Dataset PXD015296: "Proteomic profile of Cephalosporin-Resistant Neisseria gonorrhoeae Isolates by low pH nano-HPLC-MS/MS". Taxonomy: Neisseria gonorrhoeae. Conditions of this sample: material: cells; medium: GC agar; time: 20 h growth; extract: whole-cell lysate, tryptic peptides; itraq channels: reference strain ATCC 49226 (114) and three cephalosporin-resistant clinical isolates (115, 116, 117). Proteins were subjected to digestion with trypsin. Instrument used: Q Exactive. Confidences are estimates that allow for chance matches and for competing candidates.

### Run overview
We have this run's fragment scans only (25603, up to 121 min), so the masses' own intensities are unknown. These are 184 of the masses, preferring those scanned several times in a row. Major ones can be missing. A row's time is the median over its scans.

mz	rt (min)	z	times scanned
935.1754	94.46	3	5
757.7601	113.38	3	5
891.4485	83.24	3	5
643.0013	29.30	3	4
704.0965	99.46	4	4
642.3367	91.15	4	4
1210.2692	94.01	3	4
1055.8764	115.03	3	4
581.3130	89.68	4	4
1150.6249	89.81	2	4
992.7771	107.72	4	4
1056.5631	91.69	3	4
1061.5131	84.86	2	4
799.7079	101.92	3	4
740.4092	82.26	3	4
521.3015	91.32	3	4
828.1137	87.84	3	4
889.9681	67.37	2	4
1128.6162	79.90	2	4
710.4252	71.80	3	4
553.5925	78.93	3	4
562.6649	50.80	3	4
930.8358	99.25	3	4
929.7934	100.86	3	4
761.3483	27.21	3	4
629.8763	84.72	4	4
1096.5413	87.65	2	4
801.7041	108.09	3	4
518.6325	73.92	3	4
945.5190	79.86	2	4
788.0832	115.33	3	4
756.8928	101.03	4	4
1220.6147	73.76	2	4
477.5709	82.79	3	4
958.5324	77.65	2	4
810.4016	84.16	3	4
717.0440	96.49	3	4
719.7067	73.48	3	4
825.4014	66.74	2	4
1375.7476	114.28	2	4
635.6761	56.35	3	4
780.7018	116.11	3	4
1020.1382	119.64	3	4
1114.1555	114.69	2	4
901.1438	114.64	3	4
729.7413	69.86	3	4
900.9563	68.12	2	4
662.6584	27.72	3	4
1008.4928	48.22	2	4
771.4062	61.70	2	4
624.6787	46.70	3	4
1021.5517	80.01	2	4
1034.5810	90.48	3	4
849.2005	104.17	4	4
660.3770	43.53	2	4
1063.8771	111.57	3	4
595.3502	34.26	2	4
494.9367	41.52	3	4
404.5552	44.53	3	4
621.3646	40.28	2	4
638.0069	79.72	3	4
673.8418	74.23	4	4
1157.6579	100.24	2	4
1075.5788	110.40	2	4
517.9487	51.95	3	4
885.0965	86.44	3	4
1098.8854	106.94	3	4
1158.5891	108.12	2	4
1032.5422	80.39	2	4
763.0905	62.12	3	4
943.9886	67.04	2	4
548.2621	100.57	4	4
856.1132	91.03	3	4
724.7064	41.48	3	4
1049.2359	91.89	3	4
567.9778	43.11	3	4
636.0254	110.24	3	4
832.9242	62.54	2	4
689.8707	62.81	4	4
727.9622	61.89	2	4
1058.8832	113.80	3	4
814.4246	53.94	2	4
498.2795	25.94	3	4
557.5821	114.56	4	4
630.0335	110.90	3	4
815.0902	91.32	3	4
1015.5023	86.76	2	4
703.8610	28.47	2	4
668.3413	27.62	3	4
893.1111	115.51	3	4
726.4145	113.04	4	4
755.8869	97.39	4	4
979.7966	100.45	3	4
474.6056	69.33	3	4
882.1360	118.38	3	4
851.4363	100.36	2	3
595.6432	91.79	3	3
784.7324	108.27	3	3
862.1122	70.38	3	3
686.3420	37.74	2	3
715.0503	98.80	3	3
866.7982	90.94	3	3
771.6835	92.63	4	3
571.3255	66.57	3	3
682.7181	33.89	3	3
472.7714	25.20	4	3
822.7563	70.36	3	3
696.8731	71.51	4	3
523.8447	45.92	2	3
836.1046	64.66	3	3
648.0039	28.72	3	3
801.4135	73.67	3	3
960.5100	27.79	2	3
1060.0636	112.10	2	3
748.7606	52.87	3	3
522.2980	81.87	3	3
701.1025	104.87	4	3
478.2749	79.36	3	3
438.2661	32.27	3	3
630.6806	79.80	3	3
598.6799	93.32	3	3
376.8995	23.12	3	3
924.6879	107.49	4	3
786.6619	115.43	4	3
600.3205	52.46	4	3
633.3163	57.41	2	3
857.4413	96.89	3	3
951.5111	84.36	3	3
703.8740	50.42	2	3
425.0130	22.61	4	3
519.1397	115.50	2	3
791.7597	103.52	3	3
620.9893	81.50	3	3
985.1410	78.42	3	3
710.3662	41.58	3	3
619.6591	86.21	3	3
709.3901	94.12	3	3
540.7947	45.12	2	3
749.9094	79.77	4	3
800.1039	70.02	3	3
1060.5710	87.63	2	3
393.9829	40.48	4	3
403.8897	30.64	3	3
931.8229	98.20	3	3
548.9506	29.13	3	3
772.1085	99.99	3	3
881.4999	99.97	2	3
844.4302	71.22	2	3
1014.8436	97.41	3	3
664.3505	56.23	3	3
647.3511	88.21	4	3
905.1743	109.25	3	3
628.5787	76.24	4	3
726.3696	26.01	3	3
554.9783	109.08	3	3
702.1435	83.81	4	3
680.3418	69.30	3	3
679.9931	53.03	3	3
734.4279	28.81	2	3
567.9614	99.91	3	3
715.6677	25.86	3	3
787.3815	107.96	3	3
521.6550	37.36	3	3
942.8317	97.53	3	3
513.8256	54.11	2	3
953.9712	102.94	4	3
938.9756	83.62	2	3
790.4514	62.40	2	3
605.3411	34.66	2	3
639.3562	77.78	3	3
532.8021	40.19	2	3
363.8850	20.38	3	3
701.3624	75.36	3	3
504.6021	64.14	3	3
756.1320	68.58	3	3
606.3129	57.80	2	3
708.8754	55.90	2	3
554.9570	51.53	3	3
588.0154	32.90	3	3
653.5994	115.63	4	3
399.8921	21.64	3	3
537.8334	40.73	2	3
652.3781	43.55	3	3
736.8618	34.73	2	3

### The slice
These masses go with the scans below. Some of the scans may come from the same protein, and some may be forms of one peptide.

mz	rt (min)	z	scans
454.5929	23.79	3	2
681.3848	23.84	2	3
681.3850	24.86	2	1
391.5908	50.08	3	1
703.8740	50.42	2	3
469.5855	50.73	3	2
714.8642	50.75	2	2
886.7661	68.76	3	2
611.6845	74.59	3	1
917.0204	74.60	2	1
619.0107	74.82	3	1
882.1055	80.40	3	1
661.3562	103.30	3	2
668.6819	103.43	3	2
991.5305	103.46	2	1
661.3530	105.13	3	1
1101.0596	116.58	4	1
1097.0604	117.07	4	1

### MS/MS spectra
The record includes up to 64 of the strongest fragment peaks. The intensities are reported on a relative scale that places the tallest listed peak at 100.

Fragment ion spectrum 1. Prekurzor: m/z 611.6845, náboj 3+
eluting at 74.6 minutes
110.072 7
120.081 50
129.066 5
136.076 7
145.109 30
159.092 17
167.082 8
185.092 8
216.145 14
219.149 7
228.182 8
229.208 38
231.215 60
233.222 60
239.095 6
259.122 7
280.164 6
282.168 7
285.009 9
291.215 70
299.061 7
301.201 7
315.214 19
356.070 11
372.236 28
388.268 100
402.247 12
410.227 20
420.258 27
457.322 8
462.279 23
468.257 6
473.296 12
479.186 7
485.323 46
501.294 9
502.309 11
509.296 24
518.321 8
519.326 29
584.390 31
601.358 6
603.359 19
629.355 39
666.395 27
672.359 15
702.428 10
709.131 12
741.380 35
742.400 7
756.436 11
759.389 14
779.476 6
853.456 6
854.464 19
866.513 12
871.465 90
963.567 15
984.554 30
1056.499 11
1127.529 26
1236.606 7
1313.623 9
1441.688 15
Putative IDs:
1. [+144.1021]-VQLVGDDLFVTNPK[+144.1021] (99%)
Marked peaks: 120.08: imm F; 145.11: whole tag; 291.22: y1; 372.24: b2; 388.27: y2; 457.32: a3; 485.32: b3; 502.31: y3; 584.39: b4; 603.36: y4; 702.43: y5; 756.44: b6; 853.46: b7-H2O; 871.47: b7; 984.55: b8
Probably mixed in: [+144.1021]-HQVYSIPSLFVEK[+144.1021] (3+, m/z 612.35): 410.23: b2; 420.26: y2; 509.30: b3; 519.33: y3; 666.40: y4; 672.36: b4; 759.39: b5; 779.48: y5; 866.51: y6; 963.57: y7

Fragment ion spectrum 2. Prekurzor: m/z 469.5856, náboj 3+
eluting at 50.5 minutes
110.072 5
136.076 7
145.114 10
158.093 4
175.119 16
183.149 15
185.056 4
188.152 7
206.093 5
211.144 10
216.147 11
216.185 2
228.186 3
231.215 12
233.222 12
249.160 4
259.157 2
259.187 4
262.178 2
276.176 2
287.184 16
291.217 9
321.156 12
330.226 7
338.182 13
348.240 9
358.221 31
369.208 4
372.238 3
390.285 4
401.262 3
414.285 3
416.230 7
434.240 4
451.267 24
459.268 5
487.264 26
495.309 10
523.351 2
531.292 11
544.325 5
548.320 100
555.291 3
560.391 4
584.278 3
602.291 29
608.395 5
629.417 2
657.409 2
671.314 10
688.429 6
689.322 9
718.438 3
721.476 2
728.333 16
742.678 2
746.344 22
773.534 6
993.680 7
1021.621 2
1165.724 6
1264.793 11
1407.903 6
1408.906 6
Putative IDs:
1. [+144.1021]-AAAEDSGLPLYR (99%)
Marked peaks: 136.08: imm Y; 158.09: y1-NH3; 175.12: y1; 183.15: LP-CO internal; 188.15: a1; 211.14: LP internal; 216.15: b1; 259.19: a2; 287.18: b2; 321.16: y2-NH3; 330.23: a3; 338.18: y2; 358.22: b3; 434.24: y3-NH3; 451.27: y3; 459.27: a4; 487.26: b4; 531.29: y4-NH3; 548.32: y4; 584.28: b5-H2O; 602.29: b5; 671.31: b6-H2O; 689.32: b6; 728.33: b7-H2O; 746.34: b7

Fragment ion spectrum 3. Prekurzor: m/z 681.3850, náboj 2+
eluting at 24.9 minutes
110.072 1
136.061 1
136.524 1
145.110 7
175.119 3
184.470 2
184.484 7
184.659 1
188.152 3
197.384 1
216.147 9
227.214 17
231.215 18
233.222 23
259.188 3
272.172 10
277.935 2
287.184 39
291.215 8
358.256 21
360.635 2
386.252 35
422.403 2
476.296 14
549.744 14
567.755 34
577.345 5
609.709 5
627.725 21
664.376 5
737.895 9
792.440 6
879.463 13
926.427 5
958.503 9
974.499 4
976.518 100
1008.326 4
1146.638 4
Putative IDs:
1. [+144.1021]-AAVPSGASTGQK[+144.1021] (99%)
Marked peaks: 145.11: whole tag; 188.15: a1; 216.15: b1; 259.19: a2; 287.18: b2; 291.22: y1; 358.26: a3; 386.25: b3; 476.30: y3; 577.35: y4; 664.38: y5; 792.44: y7; 879.46: y8; 958.50: y9-H2O; 976.52: y9

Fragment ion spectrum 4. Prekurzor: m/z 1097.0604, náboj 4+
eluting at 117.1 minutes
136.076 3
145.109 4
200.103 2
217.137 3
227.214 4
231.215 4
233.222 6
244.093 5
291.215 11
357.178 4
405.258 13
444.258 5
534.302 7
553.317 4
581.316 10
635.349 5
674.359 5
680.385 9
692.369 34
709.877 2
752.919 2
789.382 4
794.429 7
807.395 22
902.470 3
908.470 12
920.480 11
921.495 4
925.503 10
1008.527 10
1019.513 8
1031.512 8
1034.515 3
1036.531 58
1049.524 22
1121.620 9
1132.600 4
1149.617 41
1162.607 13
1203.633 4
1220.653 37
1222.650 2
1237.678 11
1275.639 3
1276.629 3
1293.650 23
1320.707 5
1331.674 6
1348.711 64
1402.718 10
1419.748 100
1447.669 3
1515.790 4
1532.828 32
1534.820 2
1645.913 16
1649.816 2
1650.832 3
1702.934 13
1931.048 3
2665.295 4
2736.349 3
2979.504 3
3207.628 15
Putative IDs:
1. [+144.1021]-AVEHVNNQIAQALIGIDANEQSYIDQIMIELDGTENK[+144.1021] (99%)
Marked peaks: 136.08: imm Y; 145.11: whole tag; 200.10: AQ internal; 244.09: NE internal; 291.22: y1; 357.18: IDQ internal; 405.26: y2; 444.26: b3; 534.30: y3; 581.32: b4; 635.35: y4; 674.36: y5-H2O; 680.39: b5; 692.37: y5; 789.38: y6-H2O; 794.43: b6; 807.40: y6; 902.47: y7-H2O; 908.47: b7; 920.48: y7; 1031.51: y8-H2O; 1036.53: b8; 1049.52: y8; 1121.62: a9; 1149.62: b9; 1162.61: y9; 1203.63: b10-NH3; 1220.65: b10; 1275.64: y10-H2O; 1276.63: y10-NH3; 1293.65: y10; 1320.71: a11; 1331.67: b11-NH3; 1348.71: b11; 1402.72: b12-NH3; 1419.75: b12; 1532.83: b13; 1645.91: b14; 1649.82: y13; 1650.83: y13 13C; 1702.93: b15; 1931.05: b17; 2665.30: y22-H2O; 2979.50: b26

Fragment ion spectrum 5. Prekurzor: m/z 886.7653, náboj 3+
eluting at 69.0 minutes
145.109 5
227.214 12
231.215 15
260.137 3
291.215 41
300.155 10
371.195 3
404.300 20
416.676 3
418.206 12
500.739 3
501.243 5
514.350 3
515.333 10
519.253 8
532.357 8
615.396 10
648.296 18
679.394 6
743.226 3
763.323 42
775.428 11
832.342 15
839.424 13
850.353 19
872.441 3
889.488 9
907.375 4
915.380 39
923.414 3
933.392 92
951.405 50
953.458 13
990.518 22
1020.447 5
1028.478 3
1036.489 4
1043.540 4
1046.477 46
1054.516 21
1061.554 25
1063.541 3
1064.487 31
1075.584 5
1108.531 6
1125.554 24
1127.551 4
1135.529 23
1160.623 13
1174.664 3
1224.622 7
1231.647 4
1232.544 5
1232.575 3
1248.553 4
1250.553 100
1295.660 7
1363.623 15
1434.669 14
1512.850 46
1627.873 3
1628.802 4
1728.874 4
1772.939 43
Putative IDs:
1. [+144.1021]-SGETEDSTIADLAVATNC[+57.0215]M[+15.9949]QIK[+144.1021] (99%)
Marked peaks: 145.11: whole tag; 291.22: y1; 300.16: IAD internal; 371.20: ADLA internal; 404.30: y2; 418.21: b3; 501.24: b4-H2O; 514.35: y3-H2O; 515.33: y3-NH3; 519.25: b4; 532.36: y3; 615.40: y4-CH4SO; 648.30: b5; 679.39: y4; 763.32: b6; 775.43: y5-CH4SO; 832.34: b7-H2O; 839.42: y5; 850.35: b7; 923.41: a8; 933.39: b8-H2O; 951.41: b8; 953.46: y6; 990.52: y7-CH4SO; 1036.49: a9; 1046.48: b9-H2O; 1054.52: y7; 1061.55: y8-CH4SO; 1064.49: b9; 1108.53: y8-NH3; 1125.55: y8; 1135.53: b10; 1160.62: y9-CH4SO; 1224.62: y9; 1232.54: b11-H2O; 1250.55: b11; 1295.66: y10; 1434.67: b13

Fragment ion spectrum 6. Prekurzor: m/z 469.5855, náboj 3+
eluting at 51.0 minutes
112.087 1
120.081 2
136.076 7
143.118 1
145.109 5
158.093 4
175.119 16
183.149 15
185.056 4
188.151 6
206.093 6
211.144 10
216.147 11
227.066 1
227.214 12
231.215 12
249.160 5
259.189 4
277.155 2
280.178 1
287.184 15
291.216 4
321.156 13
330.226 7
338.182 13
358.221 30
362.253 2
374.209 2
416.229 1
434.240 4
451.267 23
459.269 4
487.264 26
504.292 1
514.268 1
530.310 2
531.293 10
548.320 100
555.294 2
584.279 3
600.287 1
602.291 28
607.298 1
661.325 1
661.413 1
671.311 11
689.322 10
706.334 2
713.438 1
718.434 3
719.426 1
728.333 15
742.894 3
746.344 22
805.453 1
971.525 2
The same precursor as scan 2. Shared peaks include that scan's b4, b5, b6, b7, y1, y2, y3 and y4.
Putative IDs:
1. [+144.1021]-AAAEDSGLPLYR (99%)
Marked peaks: 112.09: imm R-NH3; 136.08: imm Y; 145.11: whole tag; 158.09: y1-NH3; 175.12: y1; 183.15: LP-CO internal; 188.15: a1; 211.14: LP internal; 216.15: b1; 249.16: LY-CO internal; 259.19: a2; 277.16: LY internal; 287.18: b2; 321.16: y2-NH3; 330.23: a3; 338.18: y2; 358.22: b3; 374.21: PLY internal; 434.24: y3-NH3; 451.27: y3; 459.27: a4; 487.26: b4; 530.31: y4-H2O; 531.29: y4-NH3; 548.32: y4; 584.28: b5-H2O; 602.29: b5; 661.33: a6; 671.31: b6-H2O; 689.32: b6; 728.33: b7-H2O; 746.34: b7; 805.45: y7

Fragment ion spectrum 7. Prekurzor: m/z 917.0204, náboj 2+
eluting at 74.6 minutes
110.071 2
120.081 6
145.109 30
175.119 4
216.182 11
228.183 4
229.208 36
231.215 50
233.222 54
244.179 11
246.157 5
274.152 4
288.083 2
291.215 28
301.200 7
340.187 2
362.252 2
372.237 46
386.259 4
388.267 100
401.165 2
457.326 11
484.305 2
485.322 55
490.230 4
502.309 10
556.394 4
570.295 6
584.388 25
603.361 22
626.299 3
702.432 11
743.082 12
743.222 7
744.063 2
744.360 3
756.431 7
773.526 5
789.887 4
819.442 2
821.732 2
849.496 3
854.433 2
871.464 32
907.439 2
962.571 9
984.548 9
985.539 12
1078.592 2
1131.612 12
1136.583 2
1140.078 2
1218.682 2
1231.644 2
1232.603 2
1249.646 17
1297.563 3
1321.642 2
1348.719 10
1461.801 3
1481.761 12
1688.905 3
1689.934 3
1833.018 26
The same neutral mass as scan 1, at another charge and at about the same time. The peaks in common include that scan's b6, b7, b8, y1, y2, y3, y4 and y5.
Putative IDs:
1. [+144.1021]-VQLVGDDLFVTNPK[+144.1021] (99%)
Marked peaks: 120.08: imm F; 145.11: whole tag; 216.18: a1; 244.18: b1; 288.08: GDD internal; 291.22: y1; 372.24: b2; 388.27: y2; 401.17: GDDL internal; 457.33: a3; 485.32: b3; 502.31: y3; 556.39: a4; 584.39: b4; 603.36: y4; 702.43: y5; 756.43: b6; 849.50: y6; 854.43: b7-NH3; 871.46: b7; 962.57: y7; 984.55: b8; 1131.61: b9; 1231.64: y10-H2O; 1232.60: y10-NH3; 1249.65: y10; 1348.72: y11; 1461.80: y12

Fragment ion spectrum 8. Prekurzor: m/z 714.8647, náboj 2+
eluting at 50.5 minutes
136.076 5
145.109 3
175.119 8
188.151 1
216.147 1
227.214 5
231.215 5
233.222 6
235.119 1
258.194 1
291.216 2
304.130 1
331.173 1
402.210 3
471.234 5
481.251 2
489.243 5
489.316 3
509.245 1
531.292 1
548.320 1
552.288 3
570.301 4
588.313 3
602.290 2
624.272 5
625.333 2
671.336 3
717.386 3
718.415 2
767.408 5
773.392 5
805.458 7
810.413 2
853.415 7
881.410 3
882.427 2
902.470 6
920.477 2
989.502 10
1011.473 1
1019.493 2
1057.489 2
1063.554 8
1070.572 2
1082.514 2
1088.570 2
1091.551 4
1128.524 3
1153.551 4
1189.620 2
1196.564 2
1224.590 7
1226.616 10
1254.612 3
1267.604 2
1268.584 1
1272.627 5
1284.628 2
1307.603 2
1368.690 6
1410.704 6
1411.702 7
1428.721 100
Against scan 2, this peptide measures about 21.98 Da heavier. Shared peaks include scan 2's b1, y1 and y4. Moved by the same mass: scan 2's b4 to 509.25, b5 to 624.27.
Putative IDs:
1. [+144.1021]-AAAEDSGLPLYR with a sodium ion in place of a proton (+21.982 Da); the site is not settled (90%)
Marked peaks: 136.08: imm Y; 145.11: whole tag; 175.12: y1; 188.15: a1; 216.15: b1; 481.25: a4; 509.25: b4; 531.29: y4-NH3; 548.32: y4; 624.27: b5; 805.46: y7; 853.42: a8; 881.41: b8; 902.47: y8-H2O; 920.48: y8; 1063.55: a10; 1091.55: b10; 1196.56: y11-NH3; 1226.62: a11; 1254.61: b11; 1428.72: precursor

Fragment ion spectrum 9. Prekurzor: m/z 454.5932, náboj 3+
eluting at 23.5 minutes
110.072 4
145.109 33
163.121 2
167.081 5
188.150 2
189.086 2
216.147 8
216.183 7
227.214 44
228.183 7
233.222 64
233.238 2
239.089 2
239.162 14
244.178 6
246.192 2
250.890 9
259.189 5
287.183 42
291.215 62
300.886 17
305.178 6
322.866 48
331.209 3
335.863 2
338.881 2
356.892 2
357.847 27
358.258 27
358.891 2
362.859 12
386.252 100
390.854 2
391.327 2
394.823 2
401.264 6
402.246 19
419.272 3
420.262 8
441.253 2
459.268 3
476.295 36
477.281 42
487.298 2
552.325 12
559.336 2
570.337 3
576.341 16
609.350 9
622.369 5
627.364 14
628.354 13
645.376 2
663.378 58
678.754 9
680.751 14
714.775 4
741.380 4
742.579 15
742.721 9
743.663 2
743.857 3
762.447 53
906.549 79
Same neutral mass as scan 3, at another charge. Recurring here: that scan's b1, b2, b3, y1 and y3.
Putative IDs:
1. [+144.1021]-AAVPSGASTGQK[+144.1021] (99%)
Marked peaks: 145.11: whole tag; 188.15: a1; 216.15: b1; 259.19: a2; 287.18: b2; 291.22: y1; 358.26: a3; 386.25: b3; 401.26: y2-H2O; 402.25: y2-NH3; 419.27: y2; 459.27: y3-NH3; 476.30: y3; 552.33: b5-H2O; 559.34: y4-H2O; 570.34: b5; 609.35: b6-H2O; 627.36: b6

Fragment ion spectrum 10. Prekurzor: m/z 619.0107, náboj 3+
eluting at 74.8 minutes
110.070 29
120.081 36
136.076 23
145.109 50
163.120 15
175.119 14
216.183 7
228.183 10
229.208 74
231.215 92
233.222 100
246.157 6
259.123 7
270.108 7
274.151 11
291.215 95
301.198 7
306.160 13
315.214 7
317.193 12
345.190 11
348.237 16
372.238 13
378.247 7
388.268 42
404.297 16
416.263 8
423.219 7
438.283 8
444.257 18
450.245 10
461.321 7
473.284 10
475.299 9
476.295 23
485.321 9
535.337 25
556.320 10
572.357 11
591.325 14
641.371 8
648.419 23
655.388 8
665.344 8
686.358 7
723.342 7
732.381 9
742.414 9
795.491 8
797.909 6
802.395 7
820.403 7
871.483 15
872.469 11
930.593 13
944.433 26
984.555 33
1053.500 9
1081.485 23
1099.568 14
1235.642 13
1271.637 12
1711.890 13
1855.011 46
Putative IDs: no confident match

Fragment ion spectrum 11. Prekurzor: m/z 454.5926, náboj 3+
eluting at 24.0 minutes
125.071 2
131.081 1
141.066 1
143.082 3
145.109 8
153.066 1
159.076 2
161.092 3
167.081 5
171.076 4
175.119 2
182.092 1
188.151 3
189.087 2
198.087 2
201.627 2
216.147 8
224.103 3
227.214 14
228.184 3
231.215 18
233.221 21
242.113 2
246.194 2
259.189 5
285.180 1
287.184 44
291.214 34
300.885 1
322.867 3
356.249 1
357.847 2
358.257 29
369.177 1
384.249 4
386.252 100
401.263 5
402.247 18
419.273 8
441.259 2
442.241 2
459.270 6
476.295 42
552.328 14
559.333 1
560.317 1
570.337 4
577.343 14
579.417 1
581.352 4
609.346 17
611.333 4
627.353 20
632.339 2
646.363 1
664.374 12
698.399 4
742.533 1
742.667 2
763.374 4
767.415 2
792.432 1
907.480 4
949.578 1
Same neutral mass as scan 3, in a different charge state. The peaks in common include scan 3's b1, b2, b3, y1, y3, y4, y5 and y7.
Putative IDs:
1. [+144.1021]-AAVPSGASTGQK[+144.1021] (99%)
Marked peaks: 131.08: AS-CO internal; 141.07: AS-H2O internal; 145.11: whole tag; 159.08: AS internal; 161.09: ST-CO internal; 171.08: ST-H2O internal; 188.15: a1; 189.09: ST internal; 201.63: y2-NH3(2+); 216.15: b1; 224.10: PSG-H2O internal; 242.11: PSG internal; 259.19: a2; 287.18: b2; 291.21: y1; 358.26: a3; 386.25: b3; 401.26: y2-H2O; 402.25: y2-NH3; 419.27: y2; 459.27: y3-NH3; 476.30: y3; 552.33: b5-H2O; 559.33: y4-H2O; 560.32: y4-NH3; 570.34: b5; 577.34: y4; 609.35: b6-H2O; 627.35: b6; 646.36: y5-H2O; 664.37: y5; 698.40: b7; 767.42: b8-H2O; 792.43: y7

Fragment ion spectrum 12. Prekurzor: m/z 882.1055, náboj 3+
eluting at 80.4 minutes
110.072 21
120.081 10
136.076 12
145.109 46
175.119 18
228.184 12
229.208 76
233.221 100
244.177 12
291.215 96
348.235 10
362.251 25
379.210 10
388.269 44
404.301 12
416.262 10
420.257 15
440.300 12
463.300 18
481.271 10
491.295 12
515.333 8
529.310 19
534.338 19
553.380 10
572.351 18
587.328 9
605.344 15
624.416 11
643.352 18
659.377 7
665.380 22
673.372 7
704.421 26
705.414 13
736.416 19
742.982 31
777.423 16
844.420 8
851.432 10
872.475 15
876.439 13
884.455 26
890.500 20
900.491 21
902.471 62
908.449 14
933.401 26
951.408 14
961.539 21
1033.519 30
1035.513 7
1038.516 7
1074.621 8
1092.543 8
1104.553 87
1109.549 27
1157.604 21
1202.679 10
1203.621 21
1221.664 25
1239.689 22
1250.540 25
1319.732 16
Putative IDs:
1. [+144.1021]-SGETEDSTIADLAVATNC[+57.0215]MQIK[+144.1021] selected as M+2 (70%)
2. none of these (30%)
Marked peaks: 145.11: whole tag; 291.22: y1; 404.30: y2; 515.33: y3-NH3; 933.40: b8-H2O; 951.41: b8; 1038.52: y7; 1092.54: y8-NH3; 1104.55: y19-NH3(2+); 1109.55: y8; 1250.54: b11

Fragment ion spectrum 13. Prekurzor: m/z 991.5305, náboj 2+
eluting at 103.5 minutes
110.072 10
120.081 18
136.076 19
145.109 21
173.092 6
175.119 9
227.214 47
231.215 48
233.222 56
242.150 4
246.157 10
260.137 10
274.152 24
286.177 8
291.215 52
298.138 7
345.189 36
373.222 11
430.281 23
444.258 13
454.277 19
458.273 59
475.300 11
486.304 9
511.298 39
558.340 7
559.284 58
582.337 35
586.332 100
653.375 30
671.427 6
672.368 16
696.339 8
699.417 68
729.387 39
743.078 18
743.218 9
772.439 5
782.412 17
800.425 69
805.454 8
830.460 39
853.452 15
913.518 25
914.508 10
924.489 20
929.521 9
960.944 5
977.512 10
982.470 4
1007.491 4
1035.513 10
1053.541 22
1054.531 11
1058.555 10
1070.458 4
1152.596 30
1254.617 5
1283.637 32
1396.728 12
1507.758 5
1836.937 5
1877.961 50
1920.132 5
Putative IDs:
1. [+144.1021]-EALQLMVEAAEAAGYK[+144.1021] (99%)
Marked peaks: 136.08: imm Y; 145.11: whole tag; 242.15: LQ internal; 246.16: a1; 274.15: b1; 291.22: y1; 345.19: b2; 430.28: a3; 454.28: y2; 458.27: b3; 511.30: y3; 558.34: a4; 582.34: y4; 586.33: b4; 653.38: y5; 699.42: b5; 782.41: y6; 830.46: b6; 853.45: y7; 924.49: y8; 929.52: b7; 1035.51: y9-H2O; 1053.54: y9; 1058.56: b8; 1152.60: y10; 1283.64: y11; 1396.73: y12; 1507.76: y13-NH3

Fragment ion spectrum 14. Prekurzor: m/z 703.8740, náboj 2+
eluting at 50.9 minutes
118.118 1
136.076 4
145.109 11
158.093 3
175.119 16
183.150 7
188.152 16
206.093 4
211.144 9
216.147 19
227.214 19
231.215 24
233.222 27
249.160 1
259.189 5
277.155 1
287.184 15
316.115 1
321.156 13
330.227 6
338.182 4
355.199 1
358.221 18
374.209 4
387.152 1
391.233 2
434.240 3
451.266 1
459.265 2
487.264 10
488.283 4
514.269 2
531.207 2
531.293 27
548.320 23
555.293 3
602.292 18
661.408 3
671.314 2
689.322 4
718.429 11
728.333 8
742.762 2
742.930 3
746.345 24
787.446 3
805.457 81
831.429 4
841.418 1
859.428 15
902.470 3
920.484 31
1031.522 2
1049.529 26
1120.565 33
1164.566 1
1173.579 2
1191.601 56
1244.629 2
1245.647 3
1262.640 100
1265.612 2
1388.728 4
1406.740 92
Same neutral mass as scan 6, at another charge and at about the same time. Shared peaks include scan 6's b5, b6, b7, y1, y2, y3, y4 and y7.
Putative IDs:
1. [+144.1021]-AAAEDSGLPLYR (99%)
Marked peaks: 136.08: imm Y; 145.11: whole tag; 158.09: y1-NH3; 175.12: y1; 183.15: LP-CO internal; 188.15: a1; 211.14: LP internal; 216.15: b1; 249.16: LY-CO internal; 259.19: a2; 277.16: LY internal; 287.18: b2; 316.12: AED internal; 321.16: y2-NH3; 330.23: a3; 338.18: y2; 355.20: SGLP internal; 358.22: b3; 374.21: PLY internal; 387.15: AAED internal; 434.24: y3-NH3; 451.27: y3; 487.26: b4; 531.29: y4-NH3; 548.32: y4; 602.29: b5; 661.41: y5; 671.31: b6-H2O; 689.32: b6; 718.43: y6; 728.33: b7-H2O; 746.35: b7; 787.45: y7-H2O; 805.46: y7; 831.43: a8; 841.42: b8-H2O; 859.43: b8; 902.47: y8-H2O; 920.48: y8; 1031.52: y9-H2O; 1049.53: y9; 1120.57: y10; 1191.60: y11; 1406.74: precursor

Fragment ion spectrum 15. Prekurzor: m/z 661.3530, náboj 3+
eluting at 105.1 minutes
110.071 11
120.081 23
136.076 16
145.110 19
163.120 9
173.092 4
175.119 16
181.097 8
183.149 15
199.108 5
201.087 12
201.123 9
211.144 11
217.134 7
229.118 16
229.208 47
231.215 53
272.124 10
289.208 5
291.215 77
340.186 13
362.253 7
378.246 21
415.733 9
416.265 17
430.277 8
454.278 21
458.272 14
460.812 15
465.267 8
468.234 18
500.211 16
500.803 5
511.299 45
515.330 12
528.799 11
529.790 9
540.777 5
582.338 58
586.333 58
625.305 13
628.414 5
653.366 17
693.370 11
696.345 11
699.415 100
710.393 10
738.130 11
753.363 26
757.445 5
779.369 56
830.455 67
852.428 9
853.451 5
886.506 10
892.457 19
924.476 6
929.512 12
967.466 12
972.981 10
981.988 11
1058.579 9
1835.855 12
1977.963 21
Same neutral mass as scan 13, at another charge, but 2 min later. The peaks in common include that scan's b8, y1, y2, y3, y4, y5, y7 and y8.
Putative IDs:
1. [+144.1021]-EALQLMVEAAEAAGYK[+144.1021] (99%)
Marked peaks: 136.08: imm Y; 145.11: whole tag; 173.09: EA-CO internal; 201.09: EA internal; 201.12: VE-CO internal; 229.12: VE internal; 272.12: EAA internal; 291.22: y1; 430.28: a3; 454.28: y2; 458.27: b3; 511.30: y3; 582.34: y4; 586.33: b4; 653.37: y5; 699.42: b5; 830.46: b6; 853.45: y7; 924.48: y8; 929.51: b7; 1058.58: b8

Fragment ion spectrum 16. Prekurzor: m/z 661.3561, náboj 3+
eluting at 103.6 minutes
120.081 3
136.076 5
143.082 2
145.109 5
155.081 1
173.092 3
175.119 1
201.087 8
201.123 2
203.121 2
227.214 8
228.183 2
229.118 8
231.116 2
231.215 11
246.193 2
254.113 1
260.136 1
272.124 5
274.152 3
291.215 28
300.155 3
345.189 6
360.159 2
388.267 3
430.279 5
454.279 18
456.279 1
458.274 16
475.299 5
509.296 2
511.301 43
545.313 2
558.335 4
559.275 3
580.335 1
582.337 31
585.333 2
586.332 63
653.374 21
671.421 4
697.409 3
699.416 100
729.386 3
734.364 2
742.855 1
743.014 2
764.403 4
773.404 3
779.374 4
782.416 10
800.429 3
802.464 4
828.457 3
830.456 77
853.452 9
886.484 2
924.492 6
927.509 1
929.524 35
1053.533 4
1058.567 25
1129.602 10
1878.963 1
The same neutral mass as scan 13, in a different charge state and at about the same time. The peaks in common include that scan's y2, y3, y4, y5, y6, y7, y8 and y9.
Putative IDs:
1. [+144.1021]-EALQLMVEAAEAAGYK[+144.1021] (99%)
Marked peaks: 136.08: imm Y; 143.08: AA internal; 145.11: whole tag; 173.09: EA-CO internal; 201.09: EA internal; 201.12: VE-CO internal; 203.12: MV-CO internal; 229.12: VE internal; 231.12: MV internal; 254.11: EAA-H2O internal; 272.12: EAA internal; 274.15: b1; 291.22: y1; 300.16: VEA internal; 345.19: b2; 360.16: MVE internal; 430.28: a3; 454.28: y2; 458.27: b3; 511.30: y3; 558.34: a4; 582.34: y4; 586.33: b4; 653.37: y5; 671.42: a5; 699.42: b5; 764.40: y6-H2O; 782.42: y6; 802.46: a6; 830.46: b6; 853.45: y7; 924.49: y8; 929.52: b7; 1053.53: y9; 1058.57: b8; 1129.60: b9

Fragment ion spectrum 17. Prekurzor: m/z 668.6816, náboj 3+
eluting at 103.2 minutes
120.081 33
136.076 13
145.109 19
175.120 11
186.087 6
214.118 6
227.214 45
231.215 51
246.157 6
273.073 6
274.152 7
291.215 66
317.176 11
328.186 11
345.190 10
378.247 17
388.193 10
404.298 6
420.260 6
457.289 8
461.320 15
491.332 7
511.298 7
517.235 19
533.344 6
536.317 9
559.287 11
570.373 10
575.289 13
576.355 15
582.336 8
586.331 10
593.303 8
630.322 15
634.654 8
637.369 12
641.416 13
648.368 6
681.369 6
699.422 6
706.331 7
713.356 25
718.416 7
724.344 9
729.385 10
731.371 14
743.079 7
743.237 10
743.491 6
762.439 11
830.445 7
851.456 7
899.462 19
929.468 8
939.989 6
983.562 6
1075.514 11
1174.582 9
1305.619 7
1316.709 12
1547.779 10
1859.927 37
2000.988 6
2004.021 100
Relative to scan 16, the neutral mass is about 21.98 Da heavier. The peaks in common include that scan's b1, b2, b4, b5, y1, y3 and y4. Shifted by that mass: scan 16's y9 to 1075.51.
Putative IDs:
1. [+144.1021]-EALQLMVEAAEAAGYK[+144.1021] with a sodium ion in place of a proton (+21.982 Da) (unlocalised) (90%)
Marked peaks: 136.08: imm Y; 145.11: whole tag; 246.16: a1; 274.15: b1; 291.22: y1; 345.19: b2; 511.30: y3; 582.34: y4; 586.33: b4; 699.42: b5; 1075.51: y9; 1174.58: y10; 1305.62: y11; 2004.02: precursor

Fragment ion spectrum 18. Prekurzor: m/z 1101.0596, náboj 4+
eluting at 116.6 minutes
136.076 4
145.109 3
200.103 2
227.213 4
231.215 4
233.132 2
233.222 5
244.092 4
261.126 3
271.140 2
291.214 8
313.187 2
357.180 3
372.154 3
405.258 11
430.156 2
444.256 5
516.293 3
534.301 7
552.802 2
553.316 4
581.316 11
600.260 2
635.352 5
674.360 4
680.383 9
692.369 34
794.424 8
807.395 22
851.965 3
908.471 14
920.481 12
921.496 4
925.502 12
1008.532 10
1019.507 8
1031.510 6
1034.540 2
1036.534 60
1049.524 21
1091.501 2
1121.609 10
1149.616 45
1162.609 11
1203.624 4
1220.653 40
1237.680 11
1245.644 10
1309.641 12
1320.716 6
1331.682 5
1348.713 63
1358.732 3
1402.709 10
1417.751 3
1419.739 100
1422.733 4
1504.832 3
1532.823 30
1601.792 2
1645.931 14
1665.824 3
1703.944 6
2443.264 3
Relative to scan 4, this peptide measures about 16.00 Da heavier. Recurring here: scan 4's y2, y3, y4, y5, y6, y7, y8 and y9. Moved by the same mass: scan 4's y10 to 1309.64, y13 to 1665.82.
Putative IDs:
1. [+144.1021]-AVEHVNNQIAQALIGIDANEQSYIDQIM[+15.9949]IELDGTENK[+144.1021] (99%)
Marked peaks: 136.08: imm Y; 145.11: whole tag; 200.10: AQ internal; 233.13: IM[+15.9949]-CO internal; 244.09: NE internal; 261.13: IM[+15.9949] internal; 271.14: AQA internal; 291.21: y1; 313.19: QIA internal; 372.15: NEQ internal; 405.26: y2; 430.16: DANE internal; 444.26: b3; 516.29: y3-H2O; 534.30: y3; 581.32: b4; 635.35: y4; 674.36: y5-H2O; 680.38: b5; 692.37: y5; 794.42: b6; 807.40: y6; 851.97: b15(2+); 908.47: b7; 920.48: y7; 1008.53: a8; 1019.51: b8-NH3; 1031.51: y8-H2O; 1036.53: b8; 1049.52: y8; 1149.62: b9; 1162.61: y9; 1203.62: b10-NH3; 1220.65: b10; 1245.64: y10-CH4SO; 1309.64: y10; 1320.72: a11; 1331.68: b11-NH3; 1348.71: b11; 1358.73: y11-CH4SO; 1402.71: b12-NH3; 1419.74: b12; 1422.73: y11; 1504.83: a13; 1532.82: b13; 1645.93: b14; 1665.82: y13; 2443.26: b22-NH3

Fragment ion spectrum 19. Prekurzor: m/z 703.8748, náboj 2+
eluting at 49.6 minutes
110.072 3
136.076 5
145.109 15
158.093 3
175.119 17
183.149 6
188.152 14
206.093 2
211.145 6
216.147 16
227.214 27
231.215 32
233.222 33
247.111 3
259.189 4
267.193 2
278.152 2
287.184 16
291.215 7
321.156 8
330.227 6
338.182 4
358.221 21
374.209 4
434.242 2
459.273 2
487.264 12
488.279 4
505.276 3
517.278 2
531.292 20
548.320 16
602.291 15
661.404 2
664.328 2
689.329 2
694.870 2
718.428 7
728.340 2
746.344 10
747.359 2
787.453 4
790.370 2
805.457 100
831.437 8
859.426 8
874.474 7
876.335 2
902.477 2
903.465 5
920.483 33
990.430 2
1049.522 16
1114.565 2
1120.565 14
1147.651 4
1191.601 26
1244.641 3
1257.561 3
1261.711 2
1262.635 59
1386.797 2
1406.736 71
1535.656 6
Same neutral mass as scan 2, in a different charge state. The peaks in common include that scan's b3, b4, b5, b6, b7, y1, y2 and y4.
Putative IDs:
1. [+144.1021]-AAAEDSGLPLYR (99%)
Marked peaks: 136.08: imm Y; 145.11: whole tag; 158.09: y1-NH3; 175.12: y1; 183.15: LP-CO internal; 188.15: a1; 211.15: LP internal; 216.15: b1; 259.19: a2; 287.18: b2; 321.16: y2-NH3; 330.23: a3; 338.18: y2; 358.22: b3; 374.21: PLY internal; 434.24: y3-NH3; 487.26: b4; 531.29: y4-NH3; 548.32: y4; 602.29: b5; 661.40: y5; 689.33: b6; 694.87: precursor-H2O(2+); 718.43: y6; 728.34: b7-H2O; 746.34: b7; 787.45: y7-H2O; 805.46: y7; 831.44: a8; 859.43: b8; 902.48: y8-H2O; 903.47: y8-NH3; 920.48: y8; 1049.52: y9; 1120.57: y10; 1191.60: y11; 1406.74: precursor

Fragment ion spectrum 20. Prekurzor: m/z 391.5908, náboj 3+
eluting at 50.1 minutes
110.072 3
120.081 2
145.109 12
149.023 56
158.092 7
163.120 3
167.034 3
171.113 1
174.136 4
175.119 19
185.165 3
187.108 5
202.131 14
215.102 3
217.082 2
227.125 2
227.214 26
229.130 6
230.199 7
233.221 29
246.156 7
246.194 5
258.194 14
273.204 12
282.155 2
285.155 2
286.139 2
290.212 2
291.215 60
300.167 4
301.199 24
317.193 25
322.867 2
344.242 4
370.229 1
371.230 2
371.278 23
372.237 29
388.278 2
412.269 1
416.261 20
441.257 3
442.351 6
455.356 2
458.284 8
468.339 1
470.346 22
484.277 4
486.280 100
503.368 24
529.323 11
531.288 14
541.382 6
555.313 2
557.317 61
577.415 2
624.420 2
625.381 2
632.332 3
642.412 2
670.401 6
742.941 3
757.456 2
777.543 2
Putative IDs:
1. [+144.1021]-GVANALLVK[+144.1021] (99%)
Marked peaks: 145.11: whole tag; 171.11: VA internal; 174.14: a1; 202.13: b1; 273.20: a2; 285.16: VAN internal; 291.22: y1; 301.20: b2; 372.24: b3; 458.28: a4; 486.28: b4; 503.37: y3; 529.32: a5; 557.32: b5; 670.40: b6

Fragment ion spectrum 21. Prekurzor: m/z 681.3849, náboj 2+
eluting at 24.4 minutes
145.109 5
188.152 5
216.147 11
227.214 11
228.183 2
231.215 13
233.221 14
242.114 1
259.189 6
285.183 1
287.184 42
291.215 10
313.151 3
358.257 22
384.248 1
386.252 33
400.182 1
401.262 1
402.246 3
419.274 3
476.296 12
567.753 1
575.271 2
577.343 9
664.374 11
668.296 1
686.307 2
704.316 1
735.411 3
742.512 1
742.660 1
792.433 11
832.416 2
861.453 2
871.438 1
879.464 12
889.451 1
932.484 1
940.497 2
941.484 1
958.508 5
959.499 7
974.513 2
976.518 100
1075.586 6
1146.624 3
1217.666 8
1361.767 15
The same precursor as scan 3. The peaks in common include scan 3's b3, y1, y3, y4, y5, y7, y8 and y9.
Putative IDs:
1. [+144.1021]-AAVPSGASTGQK[+144.1021] (99%)
Marked peaks: 145.11: whole tag; 188.15: a1; 216.15: b1; 242.11: PSG internal; 259.19: a2; 287.18: b2; 291.22: y1; 313.15: PSGA internal; 358.26: a3; 386.25: b3; 400.18: PSGAS internal; 401.26: y2-H2O; 402.25: y2-NH3; 419.27: y2; 476.30: y3; 577.34: y4; 664.37: y5; 735.41: y6; 792.43: y7; 861.45: y8-H2O; 879.46: y8; 958.51: y9-H2O; 959.50: y9-NH3; 976.52: y9; 1075.59: y10; 1146.62: y11; 1361.77: precursor

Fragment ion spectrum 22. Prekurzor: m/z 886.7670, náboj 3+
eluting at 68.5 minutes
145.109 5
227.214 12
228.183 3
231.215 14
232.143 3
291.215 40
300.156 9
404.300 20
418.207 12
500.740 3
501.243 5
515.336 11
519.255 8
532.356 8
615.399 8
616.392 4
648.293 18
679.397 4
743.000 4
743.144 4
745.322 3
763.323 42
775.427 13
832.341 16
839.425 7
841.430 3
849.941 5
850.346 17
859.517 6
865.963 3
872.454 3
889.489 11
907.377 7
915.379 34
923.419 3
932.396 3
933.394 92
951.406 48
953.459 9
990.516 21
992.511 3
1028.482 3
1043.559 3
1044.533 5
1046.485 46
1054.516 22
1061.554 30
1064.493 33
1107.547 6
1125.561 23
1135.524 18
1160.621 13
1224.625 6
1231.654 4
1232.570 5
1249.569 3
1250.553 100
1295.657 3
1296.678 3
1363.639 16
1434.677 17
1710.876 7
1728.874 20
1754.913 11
Same precursor as scan 5. The peaks in common include that scan's y3, y4, y5, y6, y7, y8, y9 and y10.
Putative IDs:
1. [+144.1021]-SGETEDSTIADLAVATNC[+57.0215]M[+15.9949]QIK[+144.1021] (99%)
Marked peaks: 145.11: whole tag; 232.14: b1; 291.22: y1; 300.16: IAD internal; 404.30: y2; 418.21: b3; 501.24: b4-H2O; 515.34: y3-NH3; 519.26: b4; 532.36: y3; 615.40: y4-CH4SO; 648.29: b5; 679.40: y4; 745.32: b6-H2O; 763.32: b6; 775.43: y5-CH4SO; 832.34: b7-H2O; 839.43: y5; 933.39: b8-H2O; 951.41: b8; 953.46: y6; 990.52: y7-CH4SO; 1046.49: b9-H2O; 1054.52: y7; 1061.55: y8-CH4SO; 1064.49: b9; 1107.55: y8-H2O; 1125.56: y8; 1135.52: b10; 1160.62: y9-CH4SO; 1224.63: y9; 1231.65: y10-CH4SO; 1250.55: b11; 1295.66: y10; 1363.64: b12; 1434.68: b13

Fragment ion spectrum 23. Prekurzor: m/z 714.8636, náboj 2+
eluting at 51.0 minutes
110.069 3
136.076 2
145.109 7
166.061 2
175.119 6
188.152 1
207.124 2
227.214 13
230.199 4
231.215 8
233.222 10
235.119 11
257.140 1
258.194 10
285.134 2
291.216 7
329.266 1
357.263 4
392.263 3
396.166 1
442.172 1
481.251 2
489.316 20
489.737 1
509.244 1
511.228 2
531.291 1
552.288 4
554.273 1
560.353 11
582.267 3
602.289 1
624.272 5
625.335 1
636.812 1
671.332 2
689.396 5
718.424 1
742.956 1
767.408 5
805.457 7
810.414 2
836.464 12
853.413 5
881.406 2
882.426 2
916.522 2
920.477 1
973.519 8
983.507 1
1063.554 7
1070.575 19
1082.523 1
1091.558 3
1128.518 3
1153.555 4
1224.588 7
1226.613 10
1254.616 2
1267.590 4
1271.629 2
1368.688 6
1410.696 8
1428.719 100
Putative IDs:
1. [+144.1021]-AAAEDSGLPLYR with a sodium ion in place of a proton (+21.982 Da); the site is not settled (40%)
2. none of these (60%)
Marked peaks: 136.08: imm Y; 145.11: whole tag; 175.12: y1; 188.15: a1; 481.25: a4; 509.24: b4; 531.29: y4-NH3; 624.27: b5; 718.42: y6; 805.46: y7; 853.41: a8; 881.41: b8; 920.48: y8; 1063.55: a10; 1091.56: b10; 1226.61: a11; 1254.62: b11; 1428.72: precursor

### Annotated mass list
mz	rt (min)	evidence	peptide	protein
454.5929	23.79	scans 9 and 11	[+144.1021]-AAVPSGASTGQK[+144.1021]	eno
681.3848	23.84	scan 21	[+144.1021]-AAVPSGASTGQK[+144.1021]	eno
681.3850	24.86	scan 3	[+144.1021]-AAVPSGASTGQK[+144.1021]	eno
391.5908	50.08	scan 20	[+144.1021]-GVANALLVK[+144.1021]	eno
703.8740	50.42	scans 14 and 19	[+144.1021]-AAAEDSGLPLYR	eno
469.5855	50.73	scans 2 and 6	[+144.1021]-AAAEDSGLPLYR	eno
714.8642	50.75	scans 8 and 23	[+144.1021]-AAAEDSGLPLYR, carrying a sodium ion in place of a proton (+21.982 Da) at an undetermined site	eno
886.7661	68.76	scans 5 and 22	[+144.1021]-SGETEDSTIADLAVATNC[+57.0215]M[+15.9949]QIK[+144.1021]	eno
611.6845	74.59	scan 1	[+144.1021]-VQLVGDDLFVTNPK[+144.1021]	eno
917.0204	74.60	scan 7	[+144.1021]-VQLVGDDLFVTNPK[+144.1021]	eno
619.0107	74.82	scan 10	no label	-
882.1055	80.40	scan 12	[+144.1021]-SGETEDSTIADLAVATNC[+57.0215]MQIK[+144.1021] selected as M+2 (uncertain)	eno, if the peptide is right
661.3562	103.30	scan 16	[+144.1021]-EALQLMVEAAEAAGYK[+144.1021]	eno
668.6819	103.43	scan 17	[+144.1021]-EALQLMVEAAEAAGYK[+144.1021] with a sodium ion in place of a proton (+21.982 Da); the site is not settled	eno
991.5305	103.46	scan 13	[+144.1021]-EALQLMVEAAEAAGYK[+144.1021]	eno
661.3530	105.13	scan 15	[+144.1021]-EALQLMVEAAEAAGYK[+144.1021]	eno
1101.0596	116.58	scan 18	[+144.1021]-AVEHVNNQIAQALIGIDANEQSYIDQIM[+15.9949]IELDGTENK[+144.1021]	eno
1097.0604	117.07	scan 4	[+144.1021]-AVEHVNNQIAQALIGIDANEQSYIDQIMIELDGTENK[+144.1021]	eno

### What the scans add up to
- Scans 1, 2, 3, 4, 5, 6, 7, 8, 9, 11, 13, 14, 15, 16, 17, 18, 19, 20, 21 and 22: 7 peptides of Enolase (eno, Q5F8Z2). These scans cover residues 35-46, 67-103, 121-132, 217-232, 307-320, 329-337 and 367-388 of its 428 residues. Scans 12 and 23 may belong here too.